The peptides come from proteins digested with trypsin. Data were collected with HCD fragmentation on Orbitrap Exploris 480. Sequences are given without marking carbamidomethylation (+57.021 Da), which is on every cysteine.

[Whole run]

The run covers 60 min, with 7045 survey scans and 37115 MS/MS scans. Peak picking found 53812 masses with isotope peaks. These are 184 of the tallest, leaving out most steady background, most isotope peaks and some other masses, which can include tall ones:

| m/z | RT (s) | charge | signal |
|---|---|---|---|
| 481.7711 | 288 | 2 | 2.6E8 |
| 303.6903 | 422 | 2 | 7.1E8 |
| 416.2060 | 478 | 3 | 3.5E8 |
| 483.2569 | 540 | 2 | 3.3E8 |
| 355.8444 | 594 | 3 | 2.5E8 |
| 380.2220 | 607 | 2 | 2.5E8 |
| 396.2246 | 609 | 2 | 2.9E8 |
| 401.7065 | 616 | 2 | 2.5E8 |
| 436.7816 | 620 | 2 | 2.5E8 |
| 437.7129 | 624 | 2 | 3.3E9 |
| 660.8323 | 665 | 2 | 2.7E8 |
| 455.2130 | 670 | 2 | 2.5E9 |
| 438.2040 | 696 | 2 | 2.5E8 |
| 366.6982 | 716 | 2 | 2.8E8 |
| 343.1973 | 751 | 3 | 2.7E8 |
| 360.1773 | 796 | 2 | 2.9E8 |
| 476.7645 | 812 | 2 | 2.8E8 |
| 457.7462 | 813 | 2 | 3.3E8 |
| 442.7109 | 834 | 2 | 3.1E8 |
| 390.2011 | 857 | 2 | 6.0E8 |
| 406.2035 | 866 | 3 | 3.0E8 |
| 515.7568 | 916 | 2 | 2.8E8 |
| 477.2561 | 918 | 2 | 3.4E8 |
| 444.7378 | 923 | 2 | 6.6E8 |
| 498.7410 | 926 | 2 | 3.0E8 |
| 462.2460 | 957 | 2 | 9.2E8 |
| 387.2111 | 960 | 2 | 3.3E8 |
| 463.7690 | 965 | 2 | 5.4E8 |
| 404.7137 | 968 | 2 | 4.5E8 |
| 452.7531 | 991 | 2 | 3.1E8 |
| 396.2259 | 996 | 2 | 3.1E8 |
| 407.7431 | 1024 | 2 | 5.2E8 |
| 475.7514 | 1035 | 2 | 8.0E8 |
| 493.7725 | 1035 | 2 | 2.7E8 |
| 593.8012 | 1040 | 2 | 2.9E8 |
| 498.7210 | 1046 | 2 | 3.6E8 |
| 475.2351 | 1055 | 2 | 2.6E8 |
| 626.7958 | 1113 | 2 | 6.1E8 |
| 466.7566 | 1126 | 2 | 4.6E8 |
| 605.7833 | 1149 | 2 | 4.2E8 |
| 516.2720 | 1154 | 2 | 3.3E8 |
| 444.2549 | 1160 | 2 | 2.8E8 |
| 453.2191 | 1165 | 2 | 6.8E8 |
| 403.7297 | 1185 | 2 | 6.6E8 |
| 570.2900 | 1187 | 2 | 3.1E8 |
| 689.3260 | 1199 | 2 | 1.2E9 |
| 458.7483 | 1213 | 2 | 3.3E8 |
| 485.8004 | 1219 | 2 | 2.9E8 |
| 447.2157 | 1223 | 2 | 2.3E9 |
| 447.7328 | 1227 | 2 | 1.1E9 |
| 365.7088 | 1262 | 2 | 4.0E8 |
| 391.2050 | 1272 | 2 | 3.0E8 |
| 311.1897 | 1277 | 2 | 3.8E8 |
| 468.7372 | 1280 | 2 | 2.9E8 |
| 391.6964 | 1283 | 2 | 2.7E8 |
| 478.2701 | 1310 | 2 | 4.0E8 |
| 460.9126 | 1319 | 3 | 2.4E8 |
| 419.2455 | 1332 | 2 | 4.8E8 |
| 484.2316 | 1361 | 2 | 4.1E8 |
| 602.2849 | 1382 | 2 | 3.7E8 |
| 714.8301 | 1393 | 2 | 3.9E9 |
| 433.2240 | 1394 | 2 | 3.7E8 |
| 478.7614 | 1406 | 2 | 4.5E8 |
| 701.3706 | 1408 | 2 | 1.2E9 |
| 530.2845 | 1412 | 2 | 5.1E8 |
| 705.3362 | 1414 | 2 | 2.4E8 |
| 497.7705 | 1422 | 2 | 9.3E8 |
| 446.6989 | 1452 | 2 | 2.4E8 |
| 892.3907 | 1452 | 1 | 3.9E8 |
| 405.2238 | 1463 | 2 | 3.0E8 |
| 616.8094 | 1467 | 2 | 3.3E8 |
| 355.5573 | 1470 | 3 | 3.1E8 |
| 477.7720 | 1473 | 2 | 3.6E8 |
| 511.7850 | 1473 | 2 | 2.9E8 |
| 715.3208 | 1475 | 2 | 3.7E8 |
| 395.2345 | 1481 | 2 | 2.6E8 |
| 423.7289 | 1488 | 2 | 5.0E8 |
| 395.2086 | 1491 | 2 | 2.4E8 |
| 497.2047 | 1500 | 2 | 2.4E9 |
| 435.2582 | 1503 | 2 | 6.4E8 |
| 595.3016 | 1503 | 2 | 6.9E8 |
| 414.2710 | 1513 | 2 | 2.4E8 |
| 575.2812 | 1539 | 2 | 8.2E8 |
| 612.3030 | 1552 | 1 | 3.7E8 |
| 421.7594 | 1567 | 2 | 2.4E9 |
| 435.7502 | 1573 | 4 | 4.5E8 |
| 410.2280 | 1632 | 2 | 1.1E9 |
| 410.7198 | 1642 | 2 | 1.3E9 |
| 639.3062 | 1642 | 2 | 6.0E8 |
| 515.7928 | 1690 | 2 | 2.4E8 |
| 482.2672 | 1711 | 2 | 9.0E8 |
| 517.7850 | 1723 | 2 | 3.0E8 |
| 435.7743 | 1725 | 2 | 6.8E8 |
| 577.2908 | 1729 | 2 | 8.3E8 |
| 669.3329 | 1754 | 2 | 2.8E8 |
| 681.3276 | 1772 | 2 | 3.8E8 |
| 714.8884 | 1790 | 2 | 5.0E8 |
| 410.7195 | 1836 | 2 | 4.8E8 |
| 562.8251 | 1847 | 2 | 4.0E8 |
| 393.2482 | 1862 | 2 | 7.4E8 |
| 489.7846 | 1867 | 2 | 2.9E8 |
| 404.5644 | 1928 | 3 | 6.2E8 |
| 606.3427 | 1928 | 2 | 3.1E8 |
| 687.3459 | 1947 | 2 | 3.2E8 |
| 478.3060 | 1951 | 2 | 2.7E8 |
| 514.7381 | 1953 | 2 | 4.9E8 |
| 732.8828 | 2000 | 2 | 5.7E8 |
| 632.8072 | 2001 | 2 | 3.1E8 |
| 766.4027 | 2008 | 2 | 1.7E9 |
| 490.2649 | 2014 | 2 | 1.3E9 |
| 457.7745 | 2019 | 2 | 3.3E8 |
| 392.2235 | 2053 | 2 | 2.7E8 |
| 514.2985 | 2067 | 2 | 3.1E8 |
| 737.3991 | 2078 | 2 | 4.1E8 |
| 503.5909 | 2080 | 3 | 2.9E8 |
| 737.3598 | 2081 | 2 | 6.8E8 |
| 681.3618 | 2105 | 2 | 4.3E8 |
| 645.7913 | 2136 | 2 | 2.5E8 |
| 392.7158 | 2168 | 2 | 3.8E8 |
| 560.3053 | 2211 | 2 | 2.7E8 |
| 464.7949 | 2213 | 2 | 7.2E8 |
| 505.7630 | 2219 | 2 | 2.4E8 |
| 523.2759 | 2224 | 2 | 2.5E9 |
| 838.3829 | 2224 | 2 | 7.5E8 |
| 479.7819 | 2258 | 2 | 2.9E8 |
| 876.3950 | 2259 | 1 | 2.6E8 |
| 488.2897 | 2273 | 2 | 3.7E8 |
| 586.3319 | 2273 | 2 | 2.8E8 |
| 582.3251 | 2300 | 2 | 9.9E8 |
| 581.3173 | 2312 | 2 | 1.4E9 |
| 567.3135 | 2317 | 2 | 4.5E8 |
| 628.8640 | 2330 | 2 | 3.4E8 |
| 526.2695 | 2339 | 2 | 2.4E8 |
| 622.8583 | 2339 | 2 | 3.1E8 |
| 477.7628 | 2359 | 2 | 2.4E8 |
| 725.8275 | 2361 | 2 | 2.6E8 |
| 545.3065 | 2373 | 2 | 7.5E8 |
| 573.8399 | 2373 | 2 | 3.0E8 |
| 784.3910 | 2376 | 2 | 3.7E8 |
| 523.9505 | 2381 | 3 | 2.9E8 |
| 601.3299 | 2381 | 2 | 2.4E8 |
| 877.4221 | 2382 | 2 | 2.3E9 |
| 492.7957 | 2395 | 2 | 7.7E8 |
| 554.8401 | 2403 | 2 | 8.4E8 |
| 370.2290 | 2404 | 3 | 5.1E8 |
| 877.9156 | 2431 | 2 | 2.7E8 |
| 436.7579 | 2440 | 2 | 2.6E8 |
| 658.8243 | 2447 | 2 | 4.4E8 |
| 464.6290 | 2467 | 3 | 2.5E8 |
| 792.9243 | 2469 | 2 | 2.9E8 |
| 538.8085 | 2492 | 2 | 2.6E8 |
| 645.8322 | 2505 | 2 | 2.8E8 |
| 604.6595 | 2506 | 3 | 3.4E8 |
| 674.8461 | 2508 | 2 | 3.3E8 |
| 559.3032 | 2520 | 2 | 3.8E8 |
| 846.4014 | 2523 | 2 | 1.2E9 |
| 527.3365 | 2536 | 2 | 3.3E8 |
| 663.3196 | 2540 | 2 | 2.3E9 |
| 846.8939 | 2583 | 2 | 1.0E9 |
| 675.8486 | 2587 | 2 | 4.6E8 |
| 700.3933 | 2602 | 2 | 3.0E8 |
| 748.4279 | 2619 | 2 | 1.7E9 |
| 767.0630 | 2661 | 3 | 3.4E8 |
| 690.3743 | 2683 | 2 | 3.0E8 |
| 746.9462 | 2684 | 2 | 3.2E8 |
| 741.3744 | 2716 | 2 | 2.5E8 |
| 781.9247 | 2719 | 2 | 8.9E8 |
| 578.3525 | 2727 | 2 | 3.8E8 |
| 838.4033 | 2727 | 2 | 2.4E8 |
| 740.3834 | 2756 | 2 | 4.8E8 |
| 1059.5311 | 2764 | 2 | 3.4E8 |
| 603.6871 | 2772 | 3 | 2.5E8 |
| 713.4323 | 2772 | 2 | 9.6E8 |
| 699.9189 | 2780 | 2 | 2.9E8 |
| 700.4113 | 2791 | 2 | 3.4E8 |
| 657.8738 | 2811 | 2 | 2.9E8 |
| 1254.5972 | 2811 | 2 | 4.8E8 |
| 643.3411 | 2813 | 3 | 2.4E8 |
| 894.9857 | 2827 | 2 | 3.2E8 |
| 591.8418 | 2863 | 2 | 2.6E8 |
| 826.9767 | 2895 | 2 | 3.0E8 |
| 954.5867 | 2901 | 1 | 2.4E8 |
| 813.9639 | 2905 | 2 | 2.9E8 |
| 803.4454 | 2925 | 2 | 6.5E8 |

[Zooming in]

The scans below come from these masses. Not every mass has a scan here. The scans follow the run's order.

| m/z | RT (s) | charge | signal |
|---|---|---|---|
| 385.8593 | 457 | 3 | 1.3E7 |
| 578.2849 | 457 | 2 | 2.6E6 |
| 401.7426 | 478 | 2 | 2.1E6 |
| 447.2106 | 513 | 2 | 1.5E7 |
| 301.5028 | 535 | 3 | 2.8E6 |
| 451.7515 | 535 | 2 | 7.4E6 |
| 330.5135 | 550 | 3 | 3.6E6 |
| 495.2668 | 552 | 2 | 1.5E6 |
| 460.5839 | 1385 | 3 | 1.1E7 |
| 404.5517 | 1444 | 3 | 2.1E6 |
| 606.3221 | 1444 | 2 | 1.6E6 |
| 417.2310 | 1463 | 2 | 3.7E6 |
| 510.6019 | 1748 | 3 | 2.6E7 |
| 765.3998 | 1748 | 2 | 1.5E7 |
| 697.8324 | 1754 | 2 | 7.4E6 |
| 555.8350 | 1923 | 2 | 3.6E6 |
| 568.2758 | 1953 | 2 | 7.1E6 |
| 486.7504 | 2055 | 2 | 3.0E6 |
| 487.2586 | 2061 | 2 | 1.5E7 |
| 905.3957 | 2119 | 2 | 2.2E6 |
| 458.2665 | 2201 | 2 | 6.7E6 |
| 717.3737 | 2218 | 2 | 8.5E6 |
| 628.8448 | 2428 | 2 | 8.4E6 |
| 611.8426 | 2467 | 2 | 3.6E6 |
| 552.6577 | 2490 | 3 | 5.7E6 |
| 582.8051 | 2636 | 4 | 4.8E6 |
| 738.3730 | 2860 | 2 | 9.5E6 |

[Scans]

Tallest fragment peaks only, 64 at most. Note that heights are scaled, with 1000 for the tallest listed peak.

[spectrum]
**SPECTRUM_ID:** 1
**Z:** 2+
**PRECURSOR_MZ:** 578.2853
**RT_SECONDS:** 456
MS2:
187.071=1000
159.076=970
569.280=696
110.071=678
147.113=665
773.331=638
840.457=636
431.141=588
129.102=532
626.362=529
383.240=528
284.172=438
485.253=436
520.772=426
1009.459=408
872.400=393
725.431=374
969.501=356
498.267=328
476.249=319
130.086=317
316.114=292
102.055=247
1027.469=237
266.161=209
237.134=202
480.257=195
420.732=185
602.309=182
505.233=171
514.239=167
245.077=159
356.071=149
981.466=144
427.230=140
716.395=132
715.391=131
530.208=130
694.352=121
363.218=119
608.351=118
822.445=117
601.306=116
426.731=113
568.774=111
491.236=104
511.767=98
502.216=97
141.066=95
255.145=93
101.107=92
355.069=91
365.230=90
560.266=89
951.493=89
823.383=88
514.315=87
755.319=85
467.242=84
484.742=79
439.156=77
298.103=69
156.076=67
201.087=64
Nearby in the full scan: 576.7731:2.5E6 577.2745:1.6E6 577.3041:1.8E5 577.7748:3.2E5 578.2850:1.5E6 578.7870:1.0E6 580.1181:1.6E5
ID: DAEDVKDVHK (confidence 0.99)
Explained peaks:
- 101.107: Imm-K
- 102.055: Imm-E
- 110.071: Imm-H
- 129.102: y1-H2O
- 130.086: y1-NH3
- 147.113: y1
- 159.076: a2
- 187.071: b2
- 201.087: int AE
- 237.134: int VH
- 245.077: int ED
- 266.161: y2-H2O
- 284.172: y2
- 298.103: b3-H2O
- 316.114: b3
- 363.218: y6++
- 365.230: y3-H2O
- 383.240: y3
- 420.732: y7++
- 431.141: b4
- 476.249: y8-H2O++
- 480.257: y4-H2O
- 485.253: y8++
- 498.267: y4
- 502.216: a5
- 505.233: b9++
- 511.767: y9-H2O++
- 520.772: y9++
- 530.208: b5
- 569.280: parent-H2O++
- 608.351: y5-H2O
- 626.362: y5
- 725.431: y6
- 755.319: b7-H2O
- 773.331: b7
- 822.445: y7-H2O
- 840.457: y7
- 872.400: b8
- 951.493: y8-H2O
- 969.501: y8
- 981.466: a9
- 1009.459: b9

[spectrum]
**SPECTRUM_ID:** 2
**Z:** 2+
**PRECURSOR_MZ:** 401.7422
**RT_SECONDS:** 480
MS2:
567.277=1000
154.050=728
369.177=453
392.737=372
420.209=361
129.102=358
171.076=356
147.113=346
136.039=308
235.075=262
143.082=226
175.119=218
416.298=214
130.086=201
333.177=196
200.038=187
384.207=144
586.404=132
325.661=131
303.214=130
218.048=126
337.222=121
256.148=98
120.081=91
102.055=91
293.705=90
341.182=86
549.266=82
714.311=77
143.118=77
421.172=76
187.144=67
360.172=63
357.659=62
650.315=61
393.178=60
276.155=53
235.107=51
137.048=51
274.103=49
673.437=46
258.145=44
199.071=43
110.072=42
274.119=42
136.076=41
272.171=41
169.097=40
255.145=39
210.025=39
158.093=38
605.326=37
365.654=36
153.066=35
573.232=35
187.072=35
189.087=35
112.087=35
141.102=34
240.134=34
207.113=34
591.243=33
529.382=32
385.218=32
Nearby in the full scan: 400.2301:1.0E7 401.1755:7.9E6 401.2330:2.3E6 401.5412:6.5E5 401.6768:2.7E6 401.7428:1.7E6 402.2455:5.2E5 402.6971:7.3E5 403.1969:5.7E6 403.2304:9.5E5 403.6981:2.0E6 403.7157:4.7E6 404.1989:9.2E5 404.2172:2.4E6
ID: ESGIIKR (confidence 0.99)
Explained peaks:
- 102.055: a1
- 112.087: Imm-R-NH3
- 158.093: y1-NH3
- 175.119: y1
- 189.087: a2
- 199.071: b2-H2O
- 240.134: int SGI-H2O
- 258.145: int SGI
- 274.103: b3
- 293.705: y5++
- 303.214: y2
- 337.222: y6++
- 369.177: b4-H2O
- 392.737: parent-H2O++
- 416.298: y3
- 529.382: y4
- 586.404: y5
- 673.437: y6

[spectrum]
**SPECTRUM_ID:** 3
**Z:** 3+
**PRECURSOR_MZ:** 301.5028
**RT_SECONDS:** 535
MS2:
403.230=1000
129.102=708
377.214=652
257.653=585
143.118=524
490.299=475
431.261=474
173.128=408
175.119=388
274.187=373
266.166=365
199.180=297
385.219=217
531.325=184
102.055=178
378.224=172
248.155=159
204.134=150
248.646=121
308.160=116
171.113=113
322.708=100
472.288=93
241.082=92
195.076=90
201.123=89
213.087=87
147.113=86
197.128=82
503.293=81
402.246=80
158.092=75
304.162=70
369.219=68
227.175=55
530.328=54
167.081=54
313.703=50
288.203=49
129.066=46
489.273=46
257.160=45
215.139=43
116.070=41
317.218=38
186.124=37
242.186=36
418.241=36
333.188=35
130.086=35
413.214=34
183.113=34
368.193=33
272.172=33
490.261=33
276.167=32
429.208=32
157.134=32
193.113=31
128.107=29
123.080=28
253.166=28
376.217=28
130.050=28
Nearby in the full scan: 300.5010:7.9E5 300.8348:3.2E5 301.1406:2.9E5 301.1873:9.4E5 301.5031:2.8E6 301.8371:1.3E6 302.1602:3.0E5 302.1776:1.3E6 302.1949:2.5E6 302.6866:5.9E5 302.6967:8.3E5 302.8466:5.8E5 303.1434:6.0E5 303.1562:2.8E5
ID: EEIKEVR (confidence 0.99)
Explained peaks:
- 102.055: a1
- 158.092: y1-NH3
- 175.119: y1
- 193.113: y3-H2O++
- 241.082: b2-H2O
- 257.160: y2-NH3
- 257.653: y4-NH3++
- 266.166: y4++
- 274.187: y2
- 313.703: y5-H2O++
- 322.708: y5++
- 378.224: y6-H2O++
- 385.219: y3-H2O
- 403.230: y3
- 531.325: y4

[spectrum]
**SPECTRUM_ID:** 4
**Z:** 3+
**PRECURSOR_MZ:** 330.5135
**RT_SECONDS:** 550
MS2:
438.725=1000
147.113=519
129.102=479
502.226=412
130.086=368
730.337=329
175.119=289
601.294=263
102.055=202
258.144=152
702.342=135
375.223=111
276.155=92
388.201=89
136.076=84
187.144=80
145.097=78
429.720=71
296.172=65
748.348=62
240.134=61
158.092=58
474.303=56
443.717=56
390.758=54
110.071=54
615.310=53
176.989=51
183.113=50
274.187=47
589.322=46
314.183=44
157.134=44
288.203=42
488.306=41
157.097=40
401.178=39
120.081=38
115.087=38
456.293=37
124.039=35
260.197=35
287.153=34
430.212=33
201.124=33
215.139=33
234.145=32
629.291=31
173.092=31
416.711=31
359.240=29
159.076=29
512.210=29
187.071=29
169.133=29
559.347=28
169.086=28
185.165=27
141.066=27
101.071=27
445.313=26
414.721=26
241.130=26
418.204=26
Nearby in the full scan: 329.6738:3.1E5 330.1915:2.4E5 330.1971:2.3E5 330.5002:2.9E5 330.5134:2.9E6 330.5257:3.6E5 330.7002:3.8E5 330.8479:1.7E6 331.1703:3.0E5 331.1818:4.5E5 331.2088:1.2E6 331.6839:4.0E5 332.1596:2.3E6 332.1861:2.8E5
ID: LTREDVEK (confidence 0.65); ITREDVEK (confidence 0.30)
Explained peaks for the first candidate:
- 102.055: Imm-E
- 129.102: y1-H2O
- 130.086: y1-NH3
- 147.113: y1
- 187.144: a2
- 215.139: b2
- 258.144: y2-H2O
- 276.155: y2
- 375.223: y3
- 388.201: y6++
- 401.178: int RED
- 429.720: y7-H2O++
- 430.212: y7-NH3++
- 438.725: y7++
- 502.226: int TRED
- 615.310: b5

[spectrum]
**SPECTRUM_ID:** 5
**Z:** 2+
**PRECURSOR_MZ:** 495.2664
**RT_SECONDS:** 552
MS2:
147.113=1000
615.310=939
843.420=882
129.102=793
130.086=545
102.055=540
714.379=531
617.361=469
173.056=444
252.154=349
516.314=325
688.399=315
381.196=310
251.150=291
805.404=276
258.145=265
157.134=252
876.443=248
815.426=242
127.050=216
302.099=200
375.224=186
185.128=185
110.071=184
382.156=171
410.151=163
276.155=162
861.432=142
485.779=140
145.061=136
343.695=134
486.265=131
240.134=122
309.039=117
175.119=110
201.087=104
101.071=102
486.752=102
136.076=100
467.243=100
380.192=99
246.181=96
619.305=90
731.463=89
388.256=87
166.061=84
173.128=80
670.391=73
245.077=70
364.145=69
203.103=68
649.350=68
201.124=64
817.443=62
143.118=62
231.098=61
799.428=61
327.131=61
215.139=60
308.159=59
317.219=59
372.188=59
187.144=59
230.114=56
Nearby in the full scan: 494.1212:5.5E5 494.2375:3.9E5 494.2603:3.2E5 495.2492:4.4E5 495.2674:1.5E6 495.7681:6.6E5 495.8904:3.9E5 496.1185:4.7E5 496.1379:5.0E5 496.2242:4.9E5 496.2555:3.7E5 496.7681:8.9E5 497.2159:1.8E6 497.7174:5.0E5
ID: LTREDVEK (confidence 0.65); ITREDVEK (confidence 0.30)
Explained peaks for the first candidate:
- 102.055: Imm-E
- 129.102: y1-H2O
- 130.086: y1-NH3
- 147.113: y1
- 187.144: a2
- 215.139: b2
- 258.145: y2-H2O
- 276.155: y2
- 308.159: b5++
- 375.224: y3
- 486.265: parent-H2O++
- 486.752: parent-NH3++
- 615.310: b5
- 714.379: b6
- 815.426: a7
- 843.420: b7
- 876.443: y7

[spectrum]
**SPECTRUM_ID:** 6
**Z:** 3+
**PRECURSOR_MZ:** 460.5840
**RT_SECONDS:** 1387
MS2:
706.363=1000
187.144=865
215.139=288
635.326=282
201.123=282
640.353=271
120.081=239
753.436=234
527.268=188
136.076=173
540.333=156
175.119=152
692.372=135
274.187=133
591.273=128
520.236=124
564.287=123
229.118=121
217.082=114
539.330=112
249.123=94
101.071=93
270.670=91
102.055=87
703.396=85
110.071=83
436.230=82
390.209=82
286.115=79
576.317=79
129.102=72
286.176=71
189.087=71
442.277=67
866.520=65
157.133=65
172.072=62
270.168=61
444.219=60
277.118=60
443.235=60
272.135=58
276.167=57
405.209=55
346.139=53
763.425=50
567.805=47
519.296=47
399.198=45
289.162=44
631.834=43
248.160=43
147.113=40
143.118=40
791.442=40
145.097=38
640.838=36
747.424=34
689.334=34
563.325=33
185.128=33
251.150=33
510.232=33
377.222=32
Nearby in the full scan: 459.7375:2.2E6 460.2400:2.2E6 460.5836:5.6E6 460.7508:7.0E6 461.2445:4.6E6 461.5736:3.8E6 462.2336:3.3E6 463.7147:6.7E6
ID: VENGNIILHTNR (confidence 0.99)
Explained peaks:
- 102.055: Imm-E
- 110.071: Imm-H
- 175.119: y1
- 201.123: a2
- 229.118: b2
- 272.135: y2-NH3
- 286.115: int NGN
- 289.162: y2
- 377.222: y6++
- 390.209: y3
- 399.198: int NGNI
- 519.296: y9++
- 527.268: y4
- 567.805: y10-NH3++
- 576.317: y10++
- 631.834: y11-H2O++
- 640.353: y5
- 640.838: y11++
- 753.436: y6
- 866.520: y7

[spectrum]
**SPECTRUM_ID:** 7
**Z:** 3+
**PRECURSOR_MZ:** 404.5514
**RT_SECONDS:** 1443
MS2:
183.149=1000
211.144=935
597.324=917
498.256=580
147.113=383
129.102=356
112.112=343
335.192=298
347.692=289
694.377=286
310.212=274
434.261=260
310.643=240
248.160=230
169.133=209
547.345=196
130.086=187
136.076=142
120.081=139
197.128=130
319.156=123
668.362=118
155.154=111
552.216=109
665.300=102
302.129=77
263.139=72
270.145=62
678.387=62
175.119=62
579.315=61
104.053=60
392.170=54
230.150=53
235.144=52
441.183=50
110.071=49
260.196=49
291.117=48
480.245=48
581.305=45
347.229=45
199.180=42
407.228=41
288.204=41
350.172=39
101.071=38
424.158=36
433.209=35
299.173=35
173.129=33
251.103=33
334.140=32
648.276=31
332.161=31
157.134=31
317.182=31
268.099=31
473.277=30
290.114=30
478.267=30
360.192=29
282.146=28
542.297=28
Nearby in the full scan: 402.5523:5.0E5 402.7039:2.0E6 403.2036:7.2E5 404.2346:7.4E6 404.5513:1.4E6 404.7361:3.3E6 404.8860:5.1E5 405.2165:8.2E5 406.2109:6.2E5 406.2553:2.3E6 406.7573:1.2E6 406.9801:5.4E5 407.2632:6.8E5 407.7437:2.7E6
ID: GDHNQLISSIK (confidence 0.99)
Explained peaks:
- 101.071: Imm-Q
- 110.071: Imm-H
- 129.102: y1-H2O
- 130.086: y1-NH3
- 147.113: y1
- 260.196: y2
- 268.099: b5-NH3++
- 347.229: y3
- 424.158: b4
- 433.209: b8++
- 434.261: y4
- 547.345: y5
- 552.216: b5
- 648.276: b6-NH3
- 665.300: b6

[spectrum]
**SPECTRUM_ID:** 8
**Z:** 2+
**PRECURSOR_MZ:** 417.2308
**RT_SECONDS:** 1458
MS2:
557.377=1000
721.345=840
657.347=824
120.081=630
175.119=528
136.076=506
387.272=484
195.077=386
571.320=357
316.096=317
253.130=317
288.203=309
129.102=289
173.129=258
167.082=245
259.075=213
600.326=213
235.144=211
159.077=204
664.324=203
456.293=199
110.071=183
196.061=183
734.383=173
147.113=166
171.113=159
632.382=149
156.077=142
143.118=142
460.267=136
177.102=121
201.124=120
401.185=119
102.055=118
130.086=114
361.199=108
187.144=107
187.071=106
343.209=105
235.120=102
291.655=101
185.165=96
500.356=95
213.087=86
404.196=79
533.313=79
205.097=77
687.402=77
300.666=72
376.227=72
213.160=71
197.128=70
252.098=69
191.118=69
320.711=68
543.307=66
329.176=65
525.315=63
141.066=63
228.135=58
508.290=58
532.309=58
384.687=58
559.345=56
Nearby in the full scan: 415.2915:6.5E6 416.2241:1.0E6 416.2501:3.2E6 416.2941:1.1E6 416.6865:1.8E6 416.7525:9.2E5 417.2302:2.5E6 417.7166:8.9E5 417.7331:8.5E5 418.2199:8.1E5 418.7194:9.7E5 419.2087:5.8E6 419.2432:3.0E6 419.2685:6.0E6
ID: EM(+15.99)GLVLR (confidence 0.99)
Explained peaks:
- 102.055: a1
- 175.119: y1
- 213.087: b2-CH4SO
- 259.075: b2-H2O
- 288.203: y2
- 316.096: b3-H2O
- 387.272: y3
- 500.356: y4
- 557.377: y5
Apparently also in the isolation window: LGGM(+15.99)VWR, 2+, precursor 417.72. Ions: b2 171.113, b3 228.135, y2 361.199, y3 460.267, y5 664.324, y6 721.345

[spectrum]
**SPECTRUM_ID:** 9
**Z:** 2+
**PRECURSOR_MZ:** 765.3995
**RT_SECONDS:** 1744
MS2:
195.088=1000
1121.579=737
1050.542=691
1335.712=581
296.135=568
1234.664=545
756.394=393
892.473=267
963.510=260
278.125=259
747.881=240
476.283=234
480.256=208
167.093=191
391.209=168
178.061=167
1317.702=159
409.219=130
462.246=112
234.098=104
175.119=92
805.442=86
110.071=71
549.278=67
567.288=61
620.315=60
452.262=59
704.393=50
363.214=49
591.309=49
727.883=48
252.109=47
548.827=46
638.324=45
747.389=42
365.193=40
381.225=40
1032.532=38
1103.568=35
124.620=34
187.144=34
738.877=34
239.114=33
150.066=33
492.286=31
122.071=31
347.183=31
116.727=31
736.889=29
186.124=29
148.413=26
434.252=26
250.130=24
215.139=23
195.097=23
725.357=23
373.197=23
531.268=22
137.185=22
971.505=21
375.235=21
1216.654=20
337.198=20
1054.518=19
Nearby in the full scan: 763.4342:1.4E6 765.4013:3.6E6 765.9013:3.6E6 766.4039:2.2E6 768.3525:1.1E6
ID: GHTLASASTLDTSIR (confidence 0.99)
Explained peaks:
- 110.071: Imm-H
- 167.093: a2
- 175.119: y1
- 187.144: int TL-CO
- 195.088: b2
- 215.139: int TL
- 239.114: int HT
- 278.125: b3-H2O
- 296.135: b3
- 375.235: y3
- 381.225: a4
- 391.209: b4-H2O
- 409.219: b4
- 452.262: a5
- 462.246: b5-H2O
- 476.283: y4
- 480.256: b5
- 549.278: b6-H2O
- 567.288: b6
- 591.309: y5
- 620.315: b7-H2O
- 638.324: b7
- 704.393: y6
- 725.357: b8
- 727.883: y14-H2O++
- 736.889: y14++
- 756.394: parent-H2O++
- 805.442: y7
- 892.473: y8
- 963.510: y9
- 1032.532: y10-H2O
- 1050.542: y10
- 1054.518: b11
- 1103.568: y11-H2O
- 1121.579: y11
- 1216.654: y12-H2O
- 1234.664: y12
- 1317.702: y13-H2O
- 1335.712: y13

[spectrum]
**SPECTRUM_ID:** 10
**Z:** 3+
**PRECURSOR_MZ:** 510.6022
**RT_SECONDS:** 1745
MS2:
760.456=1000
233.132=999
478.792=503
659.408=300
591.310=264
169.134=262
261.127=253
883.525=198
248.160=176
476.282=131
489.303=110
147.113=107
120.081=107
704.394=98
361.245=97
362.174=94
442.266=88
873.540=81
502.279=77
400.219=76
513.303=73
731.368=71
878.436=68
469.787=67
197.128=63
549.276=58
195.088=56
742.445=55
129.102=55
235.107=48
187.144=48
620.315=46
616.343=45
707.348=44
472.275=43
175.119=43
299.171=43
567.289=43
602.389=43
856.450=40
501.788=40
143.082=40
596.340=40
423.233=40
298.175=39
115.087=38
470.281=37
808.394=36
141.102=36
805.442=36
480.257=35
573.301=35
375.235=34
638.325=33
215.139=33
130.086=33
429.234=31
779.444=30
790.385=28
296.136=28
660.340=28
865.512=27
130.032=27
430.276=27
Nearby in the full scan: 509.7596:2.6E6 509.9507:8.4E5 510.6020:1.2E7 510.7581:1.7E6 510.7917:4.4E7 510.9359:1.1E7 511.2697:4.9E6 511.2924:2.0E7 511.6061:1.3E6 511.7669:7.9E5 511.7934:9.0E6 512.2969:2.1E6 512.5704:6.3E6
The same neutral mass as scan 9, in a different charge state and at about the same time. The peaks in common include scan 9's b6, b7, y1, y3, y4, y5, y6 and y7.
ID: GHTLASASTLDTSIR (confidence 0.90)
Explained peaks:
- 175.119: y1
- 195.088: b2
- 296.136: b3
- 375.235: y3
- 476.282: y4
- 480.257: b5
- 549.276: b6-H2O
- 567.289: b6
- 573.301: y5-H2O
- 591.310: y5
- 620.315: b7-H2O
- 638.325: b7
- 704.394: y6
- 707.348: b8-H2O
- 805.442: y7
- 808.394: b9-H2O
Apparently also in the isolation window: M(+15.99)ITGIQITK, 2+, precursor 510.79. Ions: y1 147.113, y2 248.160, b2 261.127, y3 361.245, b3 362.174, y4 489.303, y5 602.389, y6 659.408, b6 660.340, y7 760.456, y8 873.540

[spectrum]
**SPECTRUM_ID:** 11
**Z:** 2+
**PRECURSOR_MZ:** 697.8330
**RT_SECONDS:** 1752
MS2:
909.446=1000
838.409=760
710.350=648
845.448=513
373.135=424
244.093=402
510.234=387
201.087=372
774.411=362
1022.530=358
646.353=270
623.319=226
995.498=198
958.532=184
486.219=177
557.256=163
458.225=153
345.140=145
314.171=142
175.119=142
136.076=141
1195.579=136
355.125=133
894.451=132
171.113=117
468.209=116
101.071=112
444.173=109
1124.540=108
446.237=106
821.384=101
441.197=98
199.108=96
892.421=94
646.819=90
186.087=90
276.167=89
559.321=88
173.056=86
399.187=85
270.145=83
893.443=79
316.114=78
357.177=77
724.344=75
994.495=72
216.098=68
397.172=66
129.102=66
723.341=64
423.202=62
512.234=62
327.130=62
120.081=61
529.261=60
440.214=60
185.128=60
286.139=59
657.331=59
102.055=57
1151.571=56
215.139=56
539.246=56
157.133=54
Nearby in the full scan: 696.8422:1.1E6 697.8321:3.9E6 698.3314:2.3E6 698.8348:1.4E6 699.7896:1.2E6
ID: GDAELAQSISM(+15.99)TR (confidence 0.99)
Explained peaks:
- 101.071: Imm-Q
- 102.055: Imm-E
- 157.133: int LA-CO
- 173.056: b2
- 175.119: y1
- 185.128: int LA
- 201.087: int AE
- 216.098: a3
- 244.093: b3
- 276.167: y2
- 314.171: int AEL
- 316.114: int DAE
- 345.140: a4
- 355.125: b4-H2O
- 373.135: b4
- 423.202: y3
- 446.237: y4-CH4SO
- 458.225: a5
- 468.209: b5-H2O
- 486.219: b5
- 510.234: y4
- 529.261: a6
- 539.246: b6-H2O
- 557.256: b6
- 559.321: y5-CH4SO
- 623.319: y5
- 646.353: y6-CH4SO
- 710.350: y6
- 774.411: y7-CH4SO
- 821.384: y7-NH3
- 838.409: y7
- 845.448: y8-CH4SO
- 892.421: y8-NH3
- 909.446: y8
- 958.532: y9-CH4SO
- 1022.530: y9
- 1151.571: y10

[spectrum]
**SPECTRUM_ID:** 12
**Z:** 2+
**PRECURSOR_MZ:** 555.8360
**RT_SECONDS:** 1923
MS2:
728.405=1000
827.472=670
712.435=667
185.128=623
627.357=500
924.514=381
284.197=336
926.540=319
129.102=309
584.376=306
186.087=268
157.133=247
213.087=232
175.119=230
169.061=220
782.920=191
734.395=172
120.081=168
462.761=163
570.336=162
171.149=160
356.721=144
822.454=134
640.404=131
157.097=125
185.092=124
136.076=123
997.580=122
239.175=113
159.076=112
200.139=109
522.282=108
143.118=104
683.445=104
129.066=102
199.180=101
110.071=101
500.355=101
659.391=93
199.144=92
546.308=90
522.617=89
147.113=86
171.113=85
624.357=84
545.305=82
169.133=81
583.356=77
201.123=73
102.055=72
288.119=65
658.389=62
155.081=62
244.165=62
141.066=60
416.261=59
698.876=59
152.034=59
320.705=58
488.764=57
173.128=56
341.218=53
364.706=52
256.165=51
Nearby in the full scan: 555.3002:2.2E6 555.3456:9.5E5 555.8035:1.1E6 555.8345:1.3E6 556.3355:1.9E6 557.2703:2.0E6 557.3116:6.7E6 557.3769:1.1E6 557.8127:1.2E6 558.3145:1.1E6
ID: IAVVTGPNLAR (confidence 0.98)
Explained peaks:
- 157.133: a2
- 175.119: y1
- 185.128: b2
- 284.197: b3
- 364.706: y7++
- 570.336: y5
- 627.357: y6
- 728.405: y7
- 827.472: y8
- 926.540: y9
- 997.580: y10
Apparently also in the isolation window: TGEYLEGIAR, 2+, precursor 554.78. Ions: b2 159.076, b3 288.119, y4 416.261, y5 545.305, y6 658.389

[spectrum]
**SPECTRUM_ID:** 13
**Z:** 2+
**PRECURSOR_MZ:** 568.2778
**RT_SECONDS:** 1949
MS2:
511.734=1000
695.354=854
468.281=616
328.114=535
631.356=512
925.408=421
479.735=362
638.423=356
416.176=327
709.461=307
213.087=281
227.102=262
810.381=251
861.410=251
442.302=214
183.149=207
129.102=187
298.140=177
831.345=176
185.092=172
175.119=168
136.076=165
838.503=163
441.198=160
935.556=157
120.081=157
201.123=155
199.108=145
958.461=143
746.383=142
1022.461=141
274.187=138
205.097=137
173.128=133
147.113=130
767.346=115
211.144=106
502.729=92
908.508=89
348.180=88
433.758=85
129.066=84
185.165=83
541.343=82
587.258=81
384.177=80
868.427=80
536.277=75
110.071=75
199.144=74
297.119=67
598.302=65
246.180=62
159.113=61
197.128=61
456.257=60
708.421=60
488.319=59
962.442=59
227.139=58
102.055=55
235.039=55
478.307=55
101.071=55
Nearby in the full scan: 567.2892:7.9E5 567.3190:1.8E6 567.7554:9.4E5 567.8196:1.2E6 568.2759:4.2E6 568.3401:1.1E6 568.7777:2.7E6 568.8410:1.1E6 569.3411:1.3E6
ID: LPDDPYLM(+15.99)R (confidence 0.99)
Explained peaks:
- 136.076: Imm-Y
- 175.119: y1
- 183.149: a2
- 211.144: b2
- 328.114: int PDD
- 348.180: y5++
- 441.198: b4
- 479.735: y8-CH4SO++
- 502.729: y8-H2O++
- 511.734: y8++
- 536.277: parent-CH4SO++
- 598.302: y4
- 631.356: y5-CH4SO
- 695.354: y5
- 746.383: y6-CH4SO
- 810.381: y6
- 861.410: y7-CH4SO
- 925.408: y7
- 958.461: y8-CH4SO
- 1022.461: y8

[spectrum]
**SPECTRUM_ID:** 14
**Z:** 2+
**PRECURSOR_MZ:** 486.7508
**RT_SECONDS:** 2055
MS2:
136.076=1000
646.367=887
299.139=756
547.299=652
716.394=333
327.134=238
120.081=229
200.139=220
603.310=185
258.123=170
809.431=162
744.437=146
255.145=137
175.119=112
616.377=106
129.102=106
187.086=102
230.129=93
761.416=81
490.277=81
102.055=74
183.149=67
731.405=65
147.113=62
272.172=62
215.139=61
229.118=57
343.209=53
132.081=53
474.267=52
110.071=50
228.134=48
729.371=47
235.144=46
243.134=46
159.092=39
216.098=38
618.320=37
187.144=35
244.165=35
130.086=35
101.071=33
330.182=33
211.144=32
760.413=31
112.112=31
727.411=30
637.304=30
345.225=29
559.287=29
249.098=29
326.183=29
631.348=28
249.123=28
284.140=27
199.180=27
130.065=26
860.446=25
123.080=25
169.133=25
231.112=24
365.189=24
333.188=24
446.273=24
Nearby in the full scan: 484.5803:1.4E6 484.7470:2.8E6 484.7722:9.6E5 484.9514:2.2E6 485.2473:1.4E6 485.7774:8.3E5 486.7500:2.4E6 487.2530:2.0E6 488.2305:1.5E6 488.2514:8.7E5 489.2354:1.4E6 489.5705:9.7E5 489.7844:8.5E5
ID: YYVGFAPR (confidence 0.99)
Explained peaks:
- 120.081: Imm-F
- 136.076: Imm-Y
- 175.119: y1
- 255.145: y2-NH3
- 272.172: y2
- 299.139: a2
- 326.183: y3-NH3
- 327.134: b2
- 343.209: y3
- 490.277: y4
- 547.299: y5
- 646.367: y6
- 809.431: y7

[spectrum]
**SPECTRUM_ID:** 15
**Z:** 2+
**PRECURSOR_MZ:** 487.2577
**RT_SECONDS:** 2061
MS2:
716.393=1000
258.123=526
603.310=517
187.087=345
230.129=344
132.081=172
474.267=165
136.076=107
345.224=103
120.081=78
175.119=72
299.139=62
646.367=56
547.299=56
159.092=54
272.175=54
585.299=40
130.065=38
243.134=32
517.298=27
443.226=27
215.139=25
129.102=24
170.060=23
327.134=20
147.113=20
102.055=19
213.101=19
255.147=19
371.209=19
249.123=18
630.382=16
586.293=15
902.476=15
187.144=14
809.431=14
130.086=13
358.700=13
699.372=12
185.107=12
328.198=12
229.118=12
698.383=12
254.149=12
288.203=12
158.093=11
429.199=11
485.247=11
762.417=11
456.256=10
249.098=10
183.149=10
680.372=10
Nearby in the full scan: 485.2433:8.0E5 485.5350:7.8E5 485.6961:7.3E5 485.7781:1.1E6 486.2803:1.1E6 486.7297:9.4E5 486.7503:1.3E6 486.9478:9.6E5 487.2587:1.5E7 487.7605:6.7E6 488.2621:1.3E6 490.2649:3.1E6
ID: RVDEEAVR (confidence 0.85)
Explained peaks:
- 102.055: Imm-E
- 158.093: y1-NH3
- 175.119: y1
- 328.198: y3-NH3
- 345.224: y3
- 429.199: int EEAV
- 456.256: y4-H2O
- 474.267: y4
- 585.299: y5-H2O
- 603.310: y5

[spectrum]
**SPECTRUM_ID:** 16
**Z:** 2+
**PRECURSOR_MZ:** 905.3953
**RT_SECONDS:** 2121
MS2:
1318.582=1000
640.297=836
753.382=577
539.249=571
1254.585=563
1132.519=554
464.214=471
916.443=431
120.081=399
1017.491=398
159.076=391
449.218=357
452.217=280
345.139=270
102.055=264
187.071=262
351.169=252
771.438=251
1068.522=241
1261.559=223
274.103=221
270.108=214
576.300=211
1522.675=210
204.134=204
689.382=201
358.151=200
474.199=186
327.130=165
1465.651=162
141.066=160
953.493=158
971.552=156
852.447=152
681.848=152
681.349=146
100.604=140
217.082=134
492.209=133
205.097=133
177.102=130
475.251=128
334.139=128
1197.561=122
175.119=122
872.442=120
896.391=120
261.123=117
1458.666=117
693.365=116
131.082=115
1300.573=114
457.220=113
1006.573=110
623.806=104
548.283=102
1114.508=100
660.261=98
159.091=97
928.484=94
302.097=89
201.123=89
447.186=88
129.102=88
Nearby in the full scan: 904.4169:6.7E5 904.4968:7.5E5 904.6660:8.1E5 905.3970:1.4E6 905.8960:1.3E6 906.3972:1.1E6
ID: ASEGFGEDTYLTSTM(+15.99)GK (confidence 0.99)
Explained peaks:
- 102.055: Imm-E
- 120.081: Imm-F
- 129.102: y1-H2O
- 131.082: a2
- 141.066: b2-H2O
- 159.076: b2
- 177.102: int GF-CO
- 187.071: int EG
- 204.134: y2
- 205.097: int GF
- 217.082: int SE
- 270.108: b3-H2O
- 274.103: int SEG
- 302.097: int GED
- 327.130: b4-H2O
- 334.139: y3-NH3
- 345.139: b4
- 351.169: y3
- 452.217: y4
- 464.214: a5
- 474.199: b5-H2O
- 475.251: y5-CH4SO
- 492.209: b5
- 539.249: y5
- 576.300: y6-CH4SO
- 640.297: y6
- 660.261: b7-H2O
- 689.382: y7-CH4SO
- 753.382: y7
- 852.447: y8-CH4SO
- 896.391: parent-H2O++
- 916.443: y8
- 953.493: y9-CH4SO
- 1017.491: y9
- 1068.522: y10-CH4SO
- 1114.508: y10-H2O
- 1132.519: y10
- 1197.561: y11-CH4SO
- 1254.585: y12-CH4SO
- 1261.559: y11
- 1300.573: y12-H2O
- 1318.582: y12
- 1458.666: y14-CH4SO
- 1465.651: y13
- 1522.675: y14

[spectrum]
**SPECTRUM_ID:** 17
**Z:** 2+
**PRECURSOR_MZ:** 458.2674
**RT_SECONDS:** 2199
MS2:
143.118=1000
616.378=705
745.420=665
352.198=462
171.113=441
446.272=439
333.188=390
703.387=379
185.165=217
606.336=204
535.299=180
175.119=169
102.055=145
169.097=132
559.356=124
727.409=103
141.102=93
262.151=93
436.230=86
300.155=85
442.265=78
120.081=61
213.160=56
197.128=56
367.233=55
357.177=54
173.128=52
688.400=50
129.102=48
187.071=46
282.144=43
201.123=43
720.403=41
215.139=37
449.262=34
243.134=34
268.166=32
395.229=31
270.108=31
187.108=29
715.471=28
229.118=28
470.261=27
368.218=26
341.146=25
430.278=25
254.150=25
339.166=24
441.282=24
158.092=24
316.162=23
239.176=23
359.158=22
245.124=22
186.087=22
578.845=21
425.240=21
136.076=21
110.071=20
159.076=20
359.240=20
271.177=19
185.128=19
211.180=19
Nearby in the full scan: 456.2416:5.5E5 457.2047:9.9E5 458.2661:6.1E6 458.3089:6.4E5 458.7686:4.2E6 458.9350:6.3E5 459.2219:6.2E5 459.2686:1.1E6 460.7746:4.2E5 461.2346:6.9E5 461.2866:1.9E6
ID: GLQ(+0.98)GLIASR (confidence 0.99)
Explained peaks:
- 143.118: a2
- 158.092: y1-NH3
- 159.076: int AS
- 171.113: b2
- 175.119: y1
- 185.128: int IA
- 187.071: int Q(+0.98)G
- 215.139: int LQ(+0.98)-CO
- 243.134: int LQ(+0.98)
- 245.124: y2-NH3
- 262.151: y2
- 271.177: y5-H2O++
- 282.144: b3-H2O
- 300.155: b3
- 316.162: y3-NH3
- 333.188: y3
- 339.166: b4-H2O
- 357.177: b4
- 442.265: a5
- 446.272: y4
- 449.262: parent-H2O++
- 470.261: b5
- 559.356: y5
- 616.378: y6
- 727.409: y7-H2O
- 745.420: y7

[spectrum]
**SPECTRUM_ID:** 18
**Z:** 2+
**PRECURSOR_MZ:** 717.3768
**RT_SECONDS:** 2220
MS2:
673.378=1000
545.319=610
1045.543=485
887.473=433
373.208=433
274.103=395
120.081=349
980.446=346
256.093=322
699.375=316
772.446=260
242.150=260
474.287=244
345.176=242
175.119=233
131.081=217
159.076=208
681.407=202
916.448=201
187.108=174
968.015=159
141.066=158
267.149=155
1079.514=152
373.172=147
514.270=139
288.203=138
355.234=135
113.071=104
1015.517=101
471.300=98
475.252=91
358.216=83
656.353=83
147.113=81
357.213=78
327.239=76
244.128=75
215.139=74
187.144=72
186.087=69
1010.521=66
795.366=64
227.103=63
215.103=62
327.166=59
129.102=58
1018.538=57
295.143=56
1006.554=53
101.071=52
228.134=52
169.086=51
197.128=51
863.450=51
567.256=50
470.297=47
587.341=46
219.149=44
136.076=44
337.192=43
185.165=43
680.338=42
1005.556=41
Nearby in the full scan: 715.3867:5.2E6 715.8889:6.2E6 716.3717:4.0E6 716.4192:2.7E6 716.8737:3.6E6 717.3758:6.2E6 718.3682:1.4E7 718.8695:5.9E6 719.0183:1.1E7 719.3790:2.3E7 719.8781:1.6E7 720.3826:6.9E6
ID: AGLLVGQDLSASM(+15.99)R (confidence 0.90)
Explained peaks:
- 101.071: a2
- 175.119: y1
- 242.150: b3
- 327.239: a4
- 355.234: b4
- 567.256: y5
- 680.338: y6
- 795.366: y7
- 916.448: y9-CH4SO
- 980.446: y9
- 1015.517: y10-CH4SO
- 1079.514: y10

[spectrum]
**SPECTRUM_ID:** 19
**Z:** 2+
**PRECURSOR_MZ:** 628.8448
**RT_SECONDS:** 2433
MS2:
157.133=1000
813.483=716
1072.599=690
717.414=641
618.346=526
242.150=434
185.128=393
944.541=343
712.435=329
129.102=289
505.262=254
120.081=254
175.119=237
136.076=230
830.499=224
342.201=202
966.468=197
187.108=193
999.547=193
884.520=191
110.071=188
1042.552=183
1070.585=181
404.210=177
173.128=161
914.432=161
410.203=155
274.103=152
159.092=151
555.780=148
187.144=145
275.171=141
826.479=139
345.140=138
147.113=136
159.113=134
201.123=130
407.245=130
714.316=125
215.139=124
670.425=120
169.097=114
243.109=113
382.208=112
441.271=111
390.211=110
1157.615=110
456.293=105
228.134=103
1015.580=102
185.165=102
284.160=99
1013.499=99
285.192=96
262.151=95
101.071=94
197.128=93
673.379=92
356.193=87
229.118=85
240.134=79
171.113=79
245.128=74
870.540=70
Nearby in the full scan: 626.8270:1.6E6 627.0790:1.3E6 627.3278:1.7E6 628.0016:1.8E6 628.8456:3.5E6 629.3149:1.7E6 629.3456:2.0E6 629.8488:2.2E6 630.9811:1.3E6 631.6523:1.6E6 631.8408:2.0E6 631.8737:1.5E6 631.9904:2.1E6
ID: VSADAPLELVSR (confidence 0.99)
Explained peaks:
- 159.113: a2
- 169.097: b2-H2O
- 175.119: y1
- 187.108: b2
- 240.134: b3-H2O
- 262.151: y2
- 407.245: y7++
- 456.293: y4-H2O
- 813.483: y7
- 884.520: y8
- 999.547: y9
- 1070.585: y10
- 1157.615: y11

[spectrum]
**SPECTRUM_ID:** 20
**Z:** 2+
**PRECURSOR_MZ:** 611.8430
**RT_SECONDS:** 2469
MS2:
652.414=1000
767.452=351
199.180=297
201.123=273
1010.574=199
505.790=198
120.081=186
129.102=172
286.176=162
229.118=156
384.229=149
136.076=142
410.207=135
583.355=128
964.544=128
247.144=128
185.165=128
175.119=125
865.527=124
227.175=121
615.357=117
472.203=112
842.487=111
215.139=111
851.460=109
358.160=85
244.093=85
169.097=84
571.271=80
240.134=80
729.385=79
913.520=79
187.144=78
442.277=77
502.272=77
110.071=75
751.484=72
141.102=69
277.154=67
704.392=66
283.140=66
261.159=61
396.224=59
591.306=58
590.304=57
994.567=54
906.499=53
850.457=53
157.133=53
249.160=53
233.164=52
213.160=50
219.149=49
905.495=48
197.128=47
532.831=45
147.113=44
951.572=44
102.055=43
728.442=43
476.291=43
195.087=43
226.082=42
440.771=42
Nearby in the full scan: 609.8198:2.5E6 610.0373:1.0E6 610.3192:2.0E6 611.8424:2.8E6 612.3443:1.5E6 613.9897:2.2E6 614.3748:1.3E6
ID: DLENVPLPVAR (confidence 0.99)
Explained peaks:
- 102.055: Imm-E
- 175.119: y1
- 201.123: a2
- 229.118: b2
- 358.160: b3
- 442.277: y4
- 472.203: b4
- 571.271: b5
- 652.414: y6
- 751.484: y7
- 865.527: y8
- 994.567: y9

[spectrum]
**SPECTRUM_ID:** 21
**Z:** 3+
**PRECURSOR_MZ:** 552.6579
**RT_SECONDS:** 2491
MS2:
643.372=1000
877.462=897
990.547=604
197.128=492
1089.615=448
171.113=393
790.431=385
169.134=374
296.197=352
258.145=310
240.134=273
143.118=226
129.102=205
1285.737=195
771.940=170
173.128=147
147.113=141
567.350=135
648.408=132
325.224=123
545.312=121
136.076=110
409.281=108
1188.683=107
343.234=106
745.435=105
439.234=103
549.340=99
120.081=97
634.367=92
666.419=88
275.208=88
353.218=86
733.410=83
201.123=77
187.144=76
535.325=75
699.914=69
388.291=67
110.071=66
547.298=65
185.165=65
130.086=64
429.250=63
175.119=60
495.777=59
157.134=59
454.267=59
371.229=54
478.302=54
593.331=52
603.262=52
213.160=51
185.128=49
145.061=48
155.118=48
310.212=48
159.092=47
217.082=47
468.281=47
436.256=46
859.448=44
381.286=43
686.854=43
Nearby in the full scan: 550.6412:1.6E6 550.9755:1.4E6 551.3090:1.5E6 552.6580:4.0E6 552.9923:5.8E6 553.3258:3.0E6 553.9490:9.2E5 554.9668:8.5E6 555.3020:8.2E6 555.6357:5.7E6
ID: LGSLPVVLSGSEELKK (confidence 0.99)
Explained peaks:
- 129.102: y1-H2O
- 130.086: y1-NH3
- 143.118: a2
- 145.061: int GS
- 147.113: y1
- 169.134: int PV-CO
- 171.113: b2
- 173.128: int SL-CO
- 185.165: int VL-CO
- 197.128: int PV
- 201.123: int SL
- 213.160: int VL
- 217.082: int SE
- 240.134: b3-H2O
- 258.145: b3
- 275.208: y2
- 296.197: int PVV
- 310.212: int LPV
- 343.234: a4
- 353.218: b4-H2O
- 371.229: b4
- 388.291: y3
- 409.281: int LPVV
- 439.234: y8++
- 468.281: b5
- 495.777: y9++
- 545.312: y10++
- 549.340: b6-H2O
- 567.350: b6
- 634.367: y12-H2O++
- 643.372: y12++
- 648.408: b7-H2O
- 666.419: b7
- 699.914: y13++
- 733.410: y6
- 771.940: y15++
- 790.431: y7
- 859.448: y8-H2O
- 877.462: y8
- 990.547: y9
- 1089.615: y10
- 1188.683: y11
- 1285.737: y12

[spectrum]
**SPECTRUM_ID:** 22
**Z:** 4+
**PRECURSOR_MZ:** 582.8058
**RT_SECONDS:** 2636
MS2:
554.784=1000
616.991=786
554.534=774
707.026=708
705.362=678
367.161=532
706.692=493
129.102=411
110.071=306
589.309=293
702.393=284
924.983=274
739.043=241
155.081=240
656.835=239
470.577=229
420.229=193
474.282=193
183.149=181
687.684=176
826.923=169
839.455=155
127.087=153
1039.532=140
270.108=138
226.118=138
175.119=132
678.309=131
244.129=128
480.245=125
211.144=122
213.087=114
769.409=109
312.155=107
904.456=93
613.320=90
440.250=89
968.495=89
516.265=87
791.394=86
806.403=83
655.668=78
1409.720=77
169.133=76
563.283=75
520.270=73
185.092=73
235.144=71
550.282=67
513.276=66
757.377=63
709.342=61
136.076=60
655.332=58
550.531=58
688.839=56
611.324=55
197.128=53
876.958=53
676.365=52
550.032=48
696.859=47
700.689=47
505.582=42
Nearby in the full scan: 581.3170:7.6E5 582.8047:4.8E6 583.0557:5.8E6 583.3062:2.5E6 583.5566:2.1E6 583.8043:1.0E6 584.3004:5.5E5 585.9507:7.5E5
ID: LPGPDPVDKPSSVAEHLDWLR (confidence 0.99)
Explained peaks:
- 110.071: Imm-H
- 127.087: int PG-CO
- 155.081: int PG
- 169.133: int PV-CO
- 175.119: y1
- 183.149: a2
- 185.092: int PS
- 197.128: int PV
- 211.144: b2
- 213.087: int PD
- 244.129: int DK
- 270.108: int GPD
- 312.155: int DPV
- 367.161: int PGPD
- 420.229: y6++
- 440.250: int PVDK
- 470.577: y12+++
- 474.282: y3
- 480.245: b5
- 513.276: y13+++
- 520.270: y8++
- 554.534: y20++++
- 554.784: y20++++ isotope
- 563.283: int PGPDPV
- 589.309: y4
- 613.320: y10++
- 616.991: y16+++
- 655.332: y17+++
- 655.668: y17+++ isotope
- 656.835: y11++
- 676.365: b7
- 687.684: y18+++
- 702.393: y5
- 705.362: y12++
- 706.692: y19+++
- 707.026: y19+++ isotope
- 739.043: y20+++
- 769.409: y13++
- 791.394: b8
- 826.923: y14++
- 839.455: y6
- 924.983: y16++
- 968.495: y7
- 1039.532: y8
- 1409.720: y12

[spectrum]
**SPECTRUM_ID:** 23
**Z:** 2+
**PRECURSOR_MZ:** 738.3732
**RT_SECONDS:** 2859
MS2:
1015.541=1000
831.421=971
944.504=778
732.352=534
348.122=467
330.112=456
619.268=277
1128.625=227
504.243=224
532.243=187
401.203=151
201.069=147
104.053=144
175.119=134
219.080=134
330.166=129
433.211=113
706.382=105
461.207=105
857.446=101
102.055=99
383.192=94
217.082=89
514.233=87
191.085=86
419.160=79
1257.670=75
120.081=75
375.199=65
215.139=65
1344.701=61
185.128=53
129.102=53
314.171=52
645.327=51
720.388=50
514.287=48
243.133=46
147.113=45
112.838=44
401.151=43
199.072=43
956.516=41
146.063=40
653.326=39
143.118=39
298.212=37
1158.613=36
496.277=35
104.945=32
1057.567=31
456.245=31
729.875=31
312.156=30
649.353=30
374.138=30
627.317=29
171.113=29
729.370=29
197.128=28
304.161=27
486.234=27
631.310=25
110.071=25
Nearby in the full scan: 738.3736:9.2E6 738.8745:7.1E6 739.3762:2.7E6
ID: MSEIAIVLDEAER (confidence 0.99)
Explained peaks:
- 102.055: Imm-E
- 104.053: Imm-M
- 175.119: y1
- 185.128: int IA
- 191.085: a2
- 199.072: int SE-H2O
- 201.069: b2-H2O
- 215.139: int EI-CO
- 217.082: int SE
- 219.080: b2
- 243.133: int EI
- 298.212: int IAI
- 304.161: y2
- 312.156: int SEI-H2O
- 314.171: int EIA
- 330.112: b3-H2O
- 330.166: int SEI
- 348.122: b3
- 375.199: y3
- 401.203: int SEIA
- 433.211: a4
- 461.207: b4
- 486.234: y4-H2O
- 504.243: y4
- 514.233: b5-H2O
- 532.243: b5
- 619.268: y5
- 627.317: b6-H2O
- 645.327: b6
- 729.370: parent-H2O++
- 729.875: parent-H2O++ isotope
- 732.352: y6
- 831.421: y7
- 944.504: y8
- 1015.541: y9
- 1128.625: y10
- 1257.670: y11
- 1344.701: y12

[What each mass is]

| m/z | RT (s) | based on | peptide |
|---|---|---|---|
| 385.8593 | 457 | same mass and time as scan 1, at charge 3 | DAEDVKDVHK |
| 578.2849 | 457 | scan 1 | DAEDVKDVHK |
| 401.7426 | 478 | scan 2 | ESGIIKR |
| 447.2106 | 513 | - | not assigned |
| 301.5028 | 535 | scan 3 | EEIKEVR |
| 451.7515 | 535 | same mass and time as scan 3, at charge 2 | EEIKEVR |
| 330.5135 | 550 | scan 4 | LTREDVEK (I or L uncertain) |
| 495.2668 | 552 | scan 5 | LTREDVEK (I or L uncertain) |
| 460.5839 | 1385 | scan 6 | VENGNIILHTNR |
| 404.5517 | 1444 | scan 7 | GDHNQLISSIK |
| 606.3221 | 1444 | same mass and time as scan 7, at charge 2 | GDHNQLISSIK |
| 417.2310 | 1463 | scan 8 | EM(+15.99)GLVLR |
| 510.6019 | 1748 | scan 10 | GHTLASASTLDTSIR |
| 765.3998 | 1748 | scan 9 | GHTLASASTLDTSIR |
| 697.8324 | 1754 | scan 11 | GDAELAQSISM(+15.99)TR |
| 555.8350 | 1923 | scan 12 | IAVVTGPNLAR |
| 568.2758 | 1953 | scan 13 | LPDDPYLM(+15.99)R |
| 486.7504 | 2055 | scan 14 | YYVGFAPR |
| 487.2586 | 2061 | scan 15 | RVDEEAVR |
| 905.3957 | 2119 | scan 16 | ASEGFGEDTYLTSTM(+15.99)GK |
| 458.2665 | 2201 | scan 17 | GLQ(+0.98)GLIASR |
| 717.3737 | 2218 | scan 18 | AGLLVGQDLSASM(+15.99)R |
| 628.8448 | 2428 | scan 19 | VSADAPLELVSR |
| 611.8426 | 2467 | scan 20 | DLENVPLPVAR |
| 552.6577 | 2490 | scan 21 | LGSLPVVLSGSEELKK |
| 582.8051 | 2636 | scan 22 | LPGPDPVDKPSSVAEHLDWLR |
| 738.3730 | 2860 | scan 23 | MSEIAIVLDEAER |